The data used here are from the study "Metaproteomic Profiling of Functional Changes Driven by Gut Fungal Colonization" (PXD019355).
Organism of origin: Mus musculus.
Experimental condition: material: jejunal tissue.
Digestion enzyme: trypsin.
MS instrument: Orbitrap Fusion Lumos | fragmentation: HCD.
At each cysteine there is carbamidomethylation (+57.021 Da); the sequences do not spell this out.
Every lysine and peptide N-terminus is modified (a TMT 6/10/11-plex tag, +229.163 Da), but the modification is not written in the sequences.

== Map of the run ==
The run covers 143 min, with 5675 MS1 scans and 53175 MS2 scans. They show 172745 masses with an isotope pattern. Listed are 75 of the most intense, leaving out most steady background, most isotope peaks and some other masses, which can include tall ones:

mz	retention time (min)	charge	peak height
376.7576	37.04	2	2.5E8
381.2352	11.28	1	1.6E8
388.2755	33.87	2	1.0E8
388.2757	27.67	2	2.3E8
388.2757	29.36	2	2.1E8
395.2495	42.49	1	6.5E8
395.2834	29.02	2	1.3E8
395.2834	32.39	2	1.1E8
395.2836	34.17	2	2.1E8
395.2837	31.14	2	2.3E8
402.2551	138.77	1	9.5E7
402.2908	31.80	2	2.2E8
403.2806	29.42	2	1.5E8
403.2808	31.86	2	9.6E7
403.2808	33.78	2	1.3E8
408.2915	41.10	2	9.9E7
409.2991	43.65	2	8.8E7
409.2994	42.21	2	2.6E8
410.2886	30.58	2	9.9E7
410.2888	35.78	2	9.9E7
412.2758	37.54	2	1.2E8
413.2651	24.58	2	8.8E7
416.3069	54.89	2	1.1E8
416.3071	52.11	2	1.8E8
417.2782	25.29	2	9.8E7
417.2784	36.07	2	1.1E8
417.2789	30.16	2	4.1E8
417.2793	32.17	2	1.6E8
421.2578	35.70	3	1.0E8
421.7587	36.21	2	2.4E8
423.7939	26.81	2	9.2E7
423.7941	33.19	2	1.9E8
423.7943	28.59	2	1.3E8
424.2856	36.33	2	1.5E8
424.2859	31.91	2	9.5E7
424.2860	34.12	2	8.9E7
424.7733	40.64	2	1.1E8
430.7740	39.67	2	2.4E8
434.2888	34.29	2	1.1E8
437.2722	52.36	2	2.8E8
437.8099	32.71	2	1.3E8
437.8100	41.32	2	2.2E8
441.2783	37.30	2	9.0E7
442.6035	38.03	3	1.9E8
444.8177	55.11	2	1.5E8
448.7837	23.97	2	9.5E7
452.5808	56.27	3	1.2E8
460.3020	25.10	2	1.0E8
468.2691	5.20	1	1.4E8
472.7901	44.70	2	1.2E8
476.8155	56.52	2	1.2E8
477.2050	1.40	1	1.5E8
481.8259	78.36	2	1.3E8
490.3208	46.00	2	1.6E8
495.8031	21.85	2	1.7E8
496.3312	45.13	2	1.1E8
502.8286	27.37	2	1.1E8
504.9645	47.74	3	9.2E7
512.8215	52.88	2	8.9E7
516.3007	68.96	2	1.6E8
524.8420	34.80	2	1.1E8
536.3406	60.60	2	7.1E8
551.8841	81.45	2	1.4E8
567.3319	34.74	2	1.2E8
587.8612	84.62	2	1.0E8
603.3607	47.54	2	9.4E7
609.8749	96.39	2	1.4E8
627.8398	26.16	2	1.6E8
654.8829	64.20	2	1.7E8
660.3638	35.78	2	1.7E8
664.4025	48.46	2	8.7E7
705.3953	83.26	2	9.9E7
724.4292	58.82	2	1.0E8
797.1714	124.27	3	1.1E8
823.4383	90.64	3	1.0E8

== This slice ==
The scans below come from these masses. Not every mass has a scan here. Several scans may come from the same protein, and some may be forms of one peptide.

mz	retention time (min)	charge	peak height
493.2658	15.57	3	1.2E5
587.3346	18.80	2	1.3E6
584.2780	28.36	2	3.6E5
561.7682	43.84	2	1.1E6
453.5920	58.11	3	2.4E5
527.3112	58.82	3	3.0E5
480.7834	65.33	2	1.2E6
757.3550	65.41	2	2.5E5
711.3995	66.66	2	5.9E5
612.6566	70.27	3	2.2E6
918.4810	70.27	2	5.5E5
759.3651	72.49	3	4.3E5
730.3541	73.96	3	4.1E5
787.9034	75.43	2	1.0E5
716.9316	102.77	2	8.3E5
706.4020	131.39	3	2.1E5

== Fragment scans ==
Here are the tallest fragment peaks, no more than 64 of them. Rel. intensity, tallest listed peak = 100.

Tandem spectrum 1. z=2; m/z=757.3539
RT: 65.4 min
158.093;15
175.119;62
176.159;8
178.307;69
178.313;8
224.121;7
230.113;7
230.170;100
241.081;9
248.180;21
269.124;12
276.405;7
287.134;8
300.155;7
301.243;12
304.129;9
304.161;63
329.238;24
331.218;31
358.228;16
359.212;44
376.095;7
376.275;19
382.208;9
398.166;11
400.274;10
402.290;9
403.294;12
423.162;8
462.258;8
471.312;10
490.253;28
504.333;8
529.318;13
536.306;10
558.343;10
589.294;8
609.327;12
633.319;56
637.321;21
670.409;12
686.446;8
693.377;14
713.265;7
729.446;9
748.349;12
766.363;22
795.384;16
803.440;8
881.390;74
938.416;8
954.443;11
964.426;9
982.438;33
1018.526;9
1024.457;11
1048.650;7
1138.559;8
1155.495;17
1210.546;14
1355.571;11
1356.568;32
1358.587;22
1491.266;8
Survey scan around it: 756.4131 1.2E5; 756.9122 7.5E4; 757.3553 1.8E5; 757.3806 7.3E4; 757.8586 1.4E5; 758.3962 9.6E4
Proposed peptides:
1) EMFEDTVEER (0.99)
Assigned peaks: y1-NH3 158.093, y1 175.119, intact tag 230.170, y2-NH3 287.134, y2 304.161, a1 331.218, b1 359.212, a2 462.258, b2 490.253, a3 609.327, y5 633.319, b3 637.321, y6 748.349, b4 766.363, b5 881.390, a6 954.443, b6-H2O 964.426, b6 982.438, y8 1024.457, y9 1155.495, b8 1210.546

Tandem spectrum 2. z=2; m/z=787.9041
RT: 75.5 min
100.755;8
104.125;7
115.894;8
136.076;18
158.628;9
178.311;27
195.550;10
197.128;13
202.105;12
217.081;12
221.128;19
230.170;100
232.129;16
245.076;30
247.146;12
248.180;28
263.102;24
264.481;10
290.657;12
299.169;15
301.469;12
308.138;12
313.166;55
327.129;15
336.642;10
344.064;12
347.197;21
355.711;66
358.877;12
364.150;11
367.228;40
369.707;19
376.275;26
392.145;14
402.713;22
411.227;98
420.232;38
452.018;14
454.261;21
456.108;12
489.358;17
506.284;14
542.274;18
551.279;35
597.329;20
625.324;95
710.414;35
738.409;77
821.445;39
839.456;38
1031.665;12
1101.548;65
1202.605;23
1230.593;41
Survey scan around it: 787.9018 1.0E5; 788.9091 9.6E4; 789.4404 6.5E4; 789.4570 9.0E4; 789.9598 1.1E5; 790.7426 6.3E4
Proposed peptides:
1) HSGNITFDEIVN (0.99)
Assigned peaks: internal DE-CO 217.081, intact tag 230.170, y2 232.129, internal DE 245.076, internal FD 263.102, internal TFD 364.150, b1 367.228, internal FDE 392.145, b6-H2O++ 411.227, b6++ 420.232, b2 454.261, b8-H2O++ 542.274, b8++ 551.279, a4 597.329, b4 625.324, a5 710.414, b5 738.409, b6-H2O 821.445, b6 839.456, b8 1101.548, a9 1202.605, b9 1230.593

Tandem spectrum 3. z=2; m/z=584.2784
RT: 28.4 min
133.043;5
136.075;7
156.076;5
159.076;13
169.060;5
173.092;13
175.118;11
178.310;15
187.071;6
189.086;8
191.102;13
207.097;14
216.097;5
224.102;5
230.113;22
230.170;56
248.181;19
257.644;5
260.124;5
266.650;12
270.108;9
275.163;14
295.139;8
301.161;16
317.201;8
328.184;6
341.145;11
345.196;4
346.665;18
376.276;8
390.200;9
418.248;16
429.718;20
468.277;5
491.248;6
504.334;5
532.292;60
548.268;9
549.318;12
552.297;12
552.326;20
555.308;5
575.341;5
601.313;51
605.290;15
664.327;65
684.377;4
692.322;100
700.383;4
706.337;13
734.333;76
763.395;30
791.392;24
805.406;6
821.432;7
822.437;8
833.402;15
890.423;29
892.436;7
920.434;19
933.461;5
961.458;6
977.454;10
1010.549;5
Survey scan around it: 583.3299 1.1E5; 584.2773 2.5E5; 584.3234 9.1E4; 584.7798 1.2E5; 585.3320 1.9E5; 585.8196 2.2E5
Proposed peptides:
1) CTGGEVGATS (0.99)
Assigned peaks: Imm-C(cam) 133.043, y2-H2O 189.086, y2 207.097, intact tag 230.170, y3-H2O 260.124, b1 390.200, b2 491.248, b3 548.268, b4 605.290, a5 706.337, b5 734.333, a6 805.406, b6 833.402, b7 890.423, a8 933.461, b8 961.458

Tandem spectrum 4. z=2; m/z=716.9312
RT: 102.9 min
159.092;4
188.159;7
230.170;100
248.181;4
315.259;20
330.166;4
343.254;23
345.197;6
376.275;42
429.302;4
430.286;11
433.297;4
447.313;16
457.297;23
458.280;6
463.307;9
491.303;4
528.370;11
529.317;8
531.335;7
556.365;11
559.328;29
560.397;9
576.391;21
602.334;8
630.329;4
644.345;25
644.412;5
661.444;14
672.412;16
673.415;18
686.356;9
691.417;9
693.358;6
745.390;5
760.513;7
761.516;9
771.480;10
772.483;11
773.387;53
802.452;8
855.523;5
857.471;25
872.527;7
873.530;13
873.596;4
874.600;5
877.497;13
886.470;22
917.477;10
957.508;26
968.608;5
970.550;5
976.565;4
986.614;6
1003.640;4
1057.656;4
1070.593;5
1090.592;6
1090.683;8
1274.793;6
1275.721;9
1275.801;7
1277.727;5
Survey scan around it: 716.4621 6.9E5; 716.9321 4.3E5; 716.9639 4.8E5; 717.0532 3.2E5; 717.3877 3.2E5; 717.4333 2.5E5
Proposed peptides:
1) LNVWDLSK (0.99)
Assigned peaks: Imm-W 159.092, intact tag 230.170, a1 315.259, b1 343.254, y1 376.275, a2 429.302, b2 457.297, y2 463.307, a3 528.370, b3 556.365, y3 576.391, y4 691.417, b5 857.471, y5 877.497, b6 970.550, y6 976.565
Likely also present: LSEIVTLAK, 2+, precursor 716.46. Ions: b2 430.286, y2 447.313, b3 559.328, y3 560.397, y4 661.444, b4 672.412, y5 760.513, b5 771.480, b6 872.527, y6 873.596

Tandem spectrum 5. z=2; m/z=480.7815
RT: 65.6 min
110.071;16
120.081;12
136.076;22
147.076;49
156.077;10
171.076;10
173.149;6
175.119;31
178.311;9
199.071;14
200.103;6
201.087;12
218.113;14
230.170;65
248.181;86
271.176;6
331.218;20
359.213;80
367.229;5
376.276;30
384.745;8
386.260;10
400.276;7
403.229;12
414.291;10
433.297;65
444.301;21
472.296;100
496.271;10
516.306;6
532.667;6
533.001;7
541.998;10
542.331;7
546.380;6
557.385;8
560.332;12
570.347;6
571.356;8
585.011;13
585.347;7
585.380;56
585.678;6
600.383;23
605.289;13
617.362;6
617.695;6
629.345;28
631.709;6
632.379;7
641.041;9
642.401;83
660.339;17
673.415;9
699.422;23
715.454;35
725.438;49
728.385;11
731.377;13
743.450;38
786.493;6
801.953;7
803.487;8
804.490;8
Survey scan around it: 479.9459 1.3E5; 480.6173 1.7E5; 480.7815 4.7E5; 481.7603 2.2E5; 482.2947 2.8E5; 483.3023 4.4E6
Proposed peptides:
1) EILGTAQ (0.98)
Assigned peaks: y1 147.076, y2-H2O 200.103, y2-NH3 201.087, y2 218.113, intact tag 230.170, a1 331.218, b1 359.213, a2 444.301, b2 472.296, a3 557.385, b3 585.380, b4 642.401, a5 715.454, b5-H2O 725.438, b5 743.450

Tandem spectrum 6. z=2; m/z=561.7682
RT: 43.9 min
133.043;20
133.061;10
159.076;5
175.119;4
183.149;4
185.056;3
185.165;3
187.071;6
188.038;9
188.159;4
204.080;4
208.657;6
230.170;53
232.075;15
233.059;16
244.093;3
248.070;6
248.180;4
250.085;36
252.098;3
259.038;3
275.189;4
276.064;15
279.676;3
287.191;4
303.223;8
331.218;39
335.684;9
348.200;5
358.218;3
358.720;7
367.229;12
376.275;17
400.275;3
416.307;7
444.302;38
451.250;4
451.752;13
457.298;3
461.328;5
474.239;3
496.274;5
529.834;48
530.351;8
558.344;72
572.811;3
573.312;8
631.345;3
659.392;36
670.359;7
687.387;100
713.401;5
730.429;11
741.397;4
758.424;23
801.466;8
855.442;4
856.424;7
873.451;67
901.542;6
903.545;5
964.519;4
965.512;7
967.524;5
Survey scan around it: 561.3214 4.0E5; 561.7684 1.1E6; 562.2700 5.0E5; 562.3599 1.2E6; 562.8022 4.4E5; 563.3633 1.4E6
Proposed peptides:
1) TLNEADCA (0.99)
Assigned peaks: Imm-C(cam) 133.043, internal AD-CO 159.076, internal AD 187.071, intact tag 230.170, y2-H2O 232.075, internal NE 244.093, internal DC-CO 248.070, y2 250.085, internal DC 276.064, a1 303.223, b1 331.218, a2 416.307, b2 444.302, a3 530.351, b3 558.344, a4 659.392, b4-NH3 670.359, b4 687.387, a5 730.429, b5-NH3 741.397, b5 758.424, b6-H2O 855.442, b6-NH3 856.424, b6 873.451

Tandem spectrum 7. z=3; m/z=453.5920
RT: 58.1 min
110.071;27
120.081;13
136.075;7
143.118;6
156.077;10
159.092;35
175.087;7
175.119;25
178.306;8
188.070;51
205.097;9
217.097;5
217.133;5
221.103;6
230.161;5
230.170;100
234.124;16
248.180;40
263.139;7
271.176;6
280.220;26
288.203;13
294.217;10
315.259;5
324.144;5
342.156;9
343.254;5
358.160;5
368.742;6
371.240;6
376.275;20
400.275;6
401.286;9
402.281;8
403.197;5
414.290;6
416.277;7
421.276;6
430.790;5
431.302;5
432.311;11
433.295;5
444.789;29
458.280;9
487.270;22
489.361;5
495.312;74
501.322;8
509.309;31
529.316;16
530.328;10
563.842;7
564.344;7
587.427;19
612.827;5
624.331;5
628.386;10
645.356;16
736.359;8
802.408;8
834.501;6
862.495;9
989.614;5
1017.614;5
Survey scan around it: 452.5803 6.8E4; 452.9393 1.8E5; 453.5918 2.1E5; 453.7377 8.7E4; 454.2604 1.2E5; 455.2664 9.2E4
Proposed peptides:
1) KPFGEHW (0.95)
Assigned peaks: Imm-H 110.071, Imm-F 120.081, Imm-W 159.092, y1 205.097, intact tag 230.170, b1++ 294.217, y2-H2O 324.144, y2 342.156, b3++ 416.277, b4++ 444.789, b5++ 509.309, b1 587.427, a5 989.614, b5 1017.614

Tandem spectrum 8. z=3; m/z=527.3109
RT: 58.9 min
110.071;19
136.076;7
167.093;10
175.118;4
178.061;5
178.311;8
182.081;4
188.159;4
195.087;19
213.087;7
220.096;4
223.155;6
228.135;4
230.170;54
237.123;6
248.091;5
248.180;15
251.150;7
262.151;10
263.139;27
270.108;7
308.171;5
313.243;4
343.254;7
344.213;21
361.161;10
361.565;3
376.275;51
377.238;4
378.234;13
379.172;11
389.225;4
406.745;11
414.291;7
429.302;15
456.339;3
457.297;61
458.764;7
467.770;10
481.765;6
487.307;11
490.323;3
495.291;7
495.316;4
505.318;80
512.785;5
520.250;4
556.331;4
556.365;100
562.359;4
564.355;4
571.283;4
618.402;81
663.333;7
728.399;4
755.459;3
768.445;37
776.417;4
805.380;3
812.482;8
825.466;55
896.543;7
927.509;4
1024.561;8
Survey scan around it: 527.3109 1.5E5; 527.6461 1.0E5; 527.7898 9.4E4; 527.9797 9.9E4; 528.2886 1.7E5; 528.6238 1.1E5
Proposed peptides:
1) NLVPDGHLEK (0.99)
Assigned peaks: Imm-H 110.071, internal GH-CO 167.093, internal GH 195.087, internal PD 213.087, internal HL-CO 223.155, intact tag 230.170, internal HL 251.150, internal PDG 270.108, internal GHL 308.171, b1 344.213, y1 376.275, y4++ 378.234, y5++ 406.745, a2 429.302, b2 457.297, b7++ 481.765, y2-H2O 487.307, y2 505.318, y7++ 512.785, internal PDGHL 520.250, b3 556.365, y3 618.402, y4 755.459, b5 768.445, y5 812.482, b6 825.466, y6 927.509, y7 1024.561

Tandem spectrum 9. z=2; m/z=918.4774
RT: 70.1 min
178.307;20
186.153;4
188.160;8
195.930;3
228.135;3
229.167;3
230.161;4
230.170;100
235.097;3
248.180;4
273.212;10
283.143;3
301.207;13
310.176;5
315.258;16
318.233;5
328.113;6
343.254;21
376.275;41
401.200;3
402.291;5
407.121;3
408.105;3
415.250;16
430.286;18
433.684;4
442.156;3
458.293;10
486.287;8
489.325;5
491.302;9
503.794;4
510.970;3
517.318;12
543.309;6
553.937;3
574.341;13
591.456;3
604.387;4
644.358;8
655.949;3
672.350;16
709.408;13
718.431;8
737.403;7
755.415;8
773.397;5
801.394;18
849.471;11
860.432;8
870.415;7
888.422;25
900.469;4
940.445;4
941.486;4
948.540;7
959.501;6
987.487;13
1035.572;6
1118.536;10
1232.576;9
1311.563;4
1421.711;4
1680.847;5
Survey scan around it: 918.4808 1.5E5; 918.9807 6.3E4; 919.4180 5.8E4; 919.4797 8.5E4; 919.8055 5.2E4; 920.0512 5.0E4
Proposed peptides:
1) ANAGEESVMNLDK (0.99)
Assigned peaks: internal NL 228.135, intact tag 230.170, a1 273.212, b1 301.207, y1 376.275, b2 415.250, a3 458.293, b3 486.287, y2 491.302, b4 543.309, y3 604.387, a5 644.358, b5 672.350, y4 718.431, a6 773.397, b6 801.394, y5 849.471, a7 860.432, b7-H2O 870.415, b7 888.422, y6 948.540, a8 959.501, b8 987.487, y7 1035.572, b9 1118.536, b10 1232.576, y11 1421.711

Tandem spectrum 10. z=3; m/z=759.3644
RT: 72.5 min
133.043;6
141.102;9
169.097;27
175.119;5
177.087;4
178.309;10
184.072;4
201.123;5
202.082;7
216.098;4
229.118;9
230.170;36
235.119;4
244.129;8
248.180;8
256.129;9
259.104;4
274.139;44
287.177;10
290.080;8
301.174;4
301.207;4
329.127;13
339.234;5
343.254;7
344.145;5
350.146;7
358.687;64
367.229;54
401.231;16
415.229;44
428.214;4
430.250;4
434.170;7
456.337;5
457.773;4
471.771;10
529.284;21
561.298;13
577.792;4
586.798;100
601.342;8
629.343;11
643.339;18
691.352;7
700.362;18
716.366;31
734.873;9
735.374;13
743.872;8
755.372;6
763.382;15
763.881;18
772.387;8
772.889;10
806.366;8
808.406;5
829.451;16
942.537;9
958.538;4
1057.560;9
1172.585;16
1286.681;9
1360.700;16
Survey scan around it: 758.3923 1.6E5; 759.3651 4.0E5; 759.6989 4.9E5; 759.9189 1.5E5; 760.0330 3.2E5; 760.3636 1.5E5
Proposed peptides:
1) HPHDIIDDINSGAVECPAS (0.99)
Assigned peaks: Imm-C(cam) 133.043, internal PA-CO 141.102, internal PA 169.097, y2 177.087, internal NS-H2O 184.072, internal DI-CO 201.123, internal NS 202.082, internal SGA 216.098, internal DI 229.118, intact tag 230.170, internal PH 235.119, y3-H2O 256.129, internal NSG 259.104, y3 274.139, internal EC 290.080, b3++ 301.174, internal CPA 329.127, a1 339.234, internal IDD 344.145, internal PHD 350.146, b4++ 358.687, b1 367.229, b5++ 415.229, y4 434.170, b6++ 471.771, b7++ 529.284, b8-H2O++ 577.792, b8++ 586.798, b3 601.342, b9++ 643.339, b10-H2O++ 691.352, b10++ 700.362, b4 716.366, b11-H2O++ 734.873, b11-H2O++ M+1 735.374, b11++ 743.872, b12-H2O++ 763.382, b12-NH3++ 763.881, b12++ 772.387, b12++ M+1 772.889, b5 829.451, b6 942.537, b7 1057.560, b8 1172.585

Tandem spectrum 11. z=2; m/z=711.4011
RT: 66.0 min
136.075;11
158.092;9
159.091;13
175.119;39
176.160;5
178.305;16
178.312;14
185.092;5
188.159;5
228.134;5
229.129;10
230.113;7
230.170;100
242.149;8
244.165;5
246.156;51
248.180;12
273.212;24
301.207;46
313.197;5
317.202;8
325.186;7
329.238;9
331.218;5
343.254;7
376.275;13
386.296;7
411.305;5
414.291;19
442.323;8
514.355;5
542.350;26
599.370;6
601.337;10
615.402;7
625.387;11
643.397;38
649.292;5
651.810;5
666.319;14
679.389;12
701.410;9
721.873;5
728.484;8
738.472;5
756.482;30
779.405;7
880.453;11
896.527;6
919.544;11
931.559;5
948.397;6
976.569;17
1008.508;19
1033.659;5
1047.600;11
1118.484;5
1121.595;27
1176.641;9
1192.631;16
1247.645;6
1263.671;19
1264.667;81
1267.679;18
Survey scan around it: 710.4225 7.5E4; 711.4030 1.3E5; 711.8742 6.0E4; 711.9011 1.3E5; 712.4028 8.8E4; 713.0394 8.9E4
Proposed peptides:
1) ALQTIYGAEAR (0.99)
Assigned peaks: Imm-Y 136.075, y1-NH3 158.092, y1 175.119, y2-NH3 229.129, internal QT 230.113, intact tag 230.170, internal LQ 242.149, y2 246.156, a1 273.212, b1 301.207, a2 386.296, b2 414.291, a3 514.355, b3 542.350, a4 615.402, b4-H2O 625.387, b4 643.397, y6-NH3 649.292, y6 666.319, a5 728.484, b5-H2O 738.472, b5 756.482, y7 779.405, y8 880.453, b6 919.544, b7 976.569, y9 1008.508, b8 1047.600, y10 1121.595, b9 1176.641

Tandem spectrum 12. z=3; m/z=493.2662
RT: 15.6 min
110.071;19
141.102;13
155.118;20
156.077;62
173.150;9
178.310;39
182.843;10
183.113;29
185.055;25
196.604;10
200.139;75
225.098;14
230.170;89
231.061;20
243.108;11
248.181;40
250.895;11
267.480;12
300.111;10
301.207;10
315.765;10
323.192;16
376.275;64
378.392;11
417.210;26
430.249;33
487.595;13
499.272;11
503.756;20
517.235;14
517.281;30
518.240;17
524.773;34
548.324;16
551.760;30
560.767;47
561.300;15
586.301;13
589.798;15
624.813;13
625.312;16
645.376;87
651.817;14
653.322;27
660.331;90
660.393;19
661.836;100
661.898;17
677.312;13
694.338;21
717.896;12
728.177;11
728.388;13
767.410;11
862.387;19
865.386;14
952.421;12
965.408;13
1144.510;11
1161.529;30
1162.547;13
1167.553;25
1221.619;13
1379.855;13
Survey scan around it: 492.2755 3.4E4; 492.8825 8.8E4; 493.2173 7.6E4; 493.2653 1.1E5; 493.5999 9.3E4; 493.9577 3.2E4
Proposed peptides:
1) AESCRPGDK (0.99)
Assigned peaks: intact tag 230.170, b1 301.207, y4++ 323.192, y1 376.275, b5++ 417.210, b2 430.249, parent-NH3+++ 487.595, b3-H2O 499.272, b3 517.281, y7++ 524.773, y3 548.324, b8++ 551.760, y4 645.376, b4 677.312

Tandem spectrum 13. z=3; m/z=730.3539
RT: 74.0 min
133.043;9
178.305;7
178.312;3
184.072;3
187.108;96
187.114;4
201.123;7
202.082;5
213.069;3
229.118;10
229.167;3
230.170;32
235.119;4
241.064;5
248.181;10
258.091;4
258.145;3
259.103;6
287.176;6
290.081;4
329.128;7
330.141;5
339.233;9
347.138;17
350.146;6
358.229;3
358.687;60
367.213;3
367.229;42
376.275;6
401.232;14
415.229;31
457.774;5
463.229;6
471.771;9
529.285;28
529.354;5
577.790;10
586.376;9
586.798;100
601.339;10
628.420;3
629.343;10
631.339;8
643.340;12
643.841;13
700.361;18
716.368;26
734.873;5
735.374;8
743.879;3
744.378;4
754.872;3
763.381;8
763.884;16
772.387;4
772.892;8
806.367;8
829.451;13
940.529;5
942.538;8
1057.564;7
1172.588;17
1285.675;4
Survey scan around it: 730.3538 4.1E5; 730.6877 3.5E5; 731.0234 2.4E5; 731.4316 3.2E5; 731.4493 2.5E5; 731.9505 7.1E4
Relative to scan 10, this peptide measures about 87.03 Da lighter. The peaks in common include scan 10's b7, b7++, b8, b8++, b9++, b10++, b11++ and b12++. Shifted by that mass: that scan's y3 to 187.108 (y2 here), y4 to 347.138 (y3 here).
Proposed peptides:
1) HPHDIIDDINSGAVECPA (0.99)
Assigned peaks: Imm-C(cam) 133.043, internal NS-H2O 184.072, y2 187.108, internal DI-CO 201.123, internal NS 202.082, internal DI 229.118, intact tag 230.170, internal PH 235.119, internal CP 258.091, internal NSG 259.103, internal EC 290.081, y3-H2O 329.128, internal NSGA 330.141, a1 339.233, y3 347.138, internal PHD 350.146, b4++ 358.687, b1 367.229, b5++ 415.229, internal PHDI 463.229, b6++ 471.771, b7++ 529.285, b8-H2O++ 577.790, b8++ 586.798, b3 601.339, b9++ 643.340, b9++ M+1 643.841, b10++ 700.361, b4 716.368, b11-H2O++ 734.873, b11-H2O++ M+1 735.374, b11++ 743.879, b11++ M+1 744.378, b12-H2O++ 763.381, b12++ 772.387, b5 829.451, b6 942.538, b7 1057.564, b8 1172.588, b9 1285.675

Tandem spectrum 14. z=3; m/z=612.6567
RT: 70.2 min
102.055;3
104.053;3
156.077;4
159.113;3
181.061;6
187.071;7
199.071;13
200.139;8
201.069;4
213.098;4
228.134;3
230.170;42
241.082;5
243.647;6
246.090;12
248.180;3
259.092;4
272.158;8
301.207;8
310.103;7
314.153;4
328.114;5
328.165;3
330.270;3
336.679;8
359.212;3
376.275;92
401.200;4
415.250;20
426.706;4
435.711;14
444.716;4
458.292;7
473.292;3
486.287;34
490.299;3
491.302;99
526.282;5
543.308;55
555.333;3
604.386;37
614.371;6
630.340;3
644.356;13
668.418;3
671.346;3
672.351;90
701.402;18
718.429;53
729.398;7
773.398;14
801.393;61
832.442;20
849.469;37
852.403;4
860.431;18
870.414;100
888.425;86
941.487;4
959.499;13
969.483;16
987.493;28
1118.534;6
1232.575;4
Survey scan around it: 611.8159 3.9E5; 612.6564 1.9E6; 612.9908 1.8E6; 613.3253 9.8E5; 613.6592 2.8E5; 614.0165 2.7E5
Same neutral mass as scan 9, at another charge and at about the same time. Recurring here: scan 9's b8, b9, b10, y1, y2, y3, y4 and y5.
Proposed peptides:
1) ANAGEESVMNLDK (0.99)
Assigned peaks: Imm-E 102.055, Imm-M 104.053, internal GE 187.071, internal NL-CO 200.139, internal NL 228.134, intact tag 230.170, internal EE-H2O 241.082, internal MN 246.090, internal EE 259.092, b1 301.207, y1 376.275, b2 415.250, a3 458.292, y2-H2O 473.292, b3 486.287, y2 491.302, b4-NH3 526.282, b4 543.308, y3 604.386, a5 644.356, b5 672.351, y4-NH3 701.402, y4 718.429, a6 773.398, b6 801.393, y5-NH3 832.442, y5 849.469, a7 860.431, b7-H2O 870.414, b7 888.425, a8 959.499, b8-H2O 969.483, b8 987.493, b9 1118.534, b10 1232.575

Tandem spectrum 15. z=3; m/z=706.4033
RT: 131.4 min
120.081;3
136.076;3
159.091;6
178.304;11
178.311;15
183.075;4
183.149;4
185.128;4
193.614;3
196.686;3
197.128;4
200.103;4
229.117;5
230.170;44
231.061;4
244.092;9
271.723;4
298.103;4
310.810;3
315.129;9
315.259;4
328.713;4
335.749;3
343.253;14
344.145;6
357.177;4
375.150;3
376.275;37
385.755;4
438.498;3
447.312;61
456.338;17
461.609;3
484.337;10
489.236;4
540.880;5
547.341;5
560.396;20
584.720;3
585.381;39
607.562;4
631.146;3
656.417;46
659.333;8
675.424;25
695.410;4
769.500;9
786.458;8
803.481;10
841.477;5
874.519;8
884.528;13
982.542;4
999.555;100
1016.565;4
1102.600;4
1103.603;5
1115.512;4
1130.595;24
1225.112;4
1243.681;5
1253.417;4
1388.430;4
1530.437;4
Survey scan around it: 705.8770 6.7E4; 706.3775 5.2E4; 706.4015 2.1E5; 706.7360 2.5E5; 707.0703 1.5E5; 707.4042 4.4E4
Proposed peptides:
1) LLEALDDMLAQDIAK (0.99)
Assigned peaks: internal AL 185.128, internal AQ 200.103, internal LD 229.117, intact tag 230.170, internal DD 231.061, internal QD 244.092, internal AQD 315.129, a1 315.259, b1 343.253, internal LDD 344.145, internal QDI 357.177, y1 376.275, y2 447.312, b2 456.338, y3 560.396, b3 585.381, b4 656.417, y4 675.424, b5 769.500, y5-NH3 786.458, y5 803.481, y6 874.519, b6 884.528, b7 999.555, a8 1102.600, a8 M+1 1103.603, b8 1130.595, b9 1243.681

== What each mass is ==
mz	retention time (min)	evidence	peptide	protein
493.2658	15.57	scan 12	AESCRPGDK	Sdha
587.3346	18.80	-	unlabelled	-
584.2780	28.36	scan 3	CTGGEVGATS	Rpl12
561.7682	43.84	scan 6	TLNEADCA	Sdha
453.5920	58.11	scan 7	KPFGEHW	Sdha
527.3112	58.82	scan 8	NLVPDGHLEK	Ms4a10
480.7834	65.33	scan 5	EILGTAQ	Rpl12
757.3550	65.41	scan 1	EMFEDTVEER	Rbbp7
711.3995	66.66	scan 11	ALQTIYGAEAR	Sdha
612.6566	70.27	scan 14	ANAGEESVMNLDK	Sdha
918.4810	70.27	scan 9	ANAGEESVMNLDK	Sdha
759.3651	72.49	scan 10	HPHDIIDDINSGAVECPAS	Rpl12
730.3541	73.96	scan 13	HPHDIIDDINSGAVECPA	Rpl12
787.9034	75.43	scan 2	HSGNITFDEIVN	Rpl12
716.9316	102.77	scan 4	LNVWDLSK	Rbbp7 (or a close relative)
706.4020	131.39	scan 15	LLEALDDMLAQDIAK	Ehd2

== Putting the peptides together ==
- Scans 1 and 4: 2 peptides of Histone-binding protein RBBP7 (Rbbp7, Q60973). These scans cover residues 5-14 and 341-348 of its 425 residues. 1 of the peptides could also come from a close relative.
- Scans 2, 3, 5, 10 and 13: 5 peptides of Large ribosomal subunit protein uL11 (Rpl12, P35979). These scans cover residues 17-26, 100-111, 131-137 and 147-165 of its 165 residues.
- Scans 6, 7, 9, 11, 12 and 14: 5 peptides of Succinate dehydrogenase [ubiquinone] flavoprotein subunit, mitochondrial (Sdha, Q8K2B3). These scans cover residues 472-480, 486-498, 575-585, 616-622 and 648-655 of its 664 residues.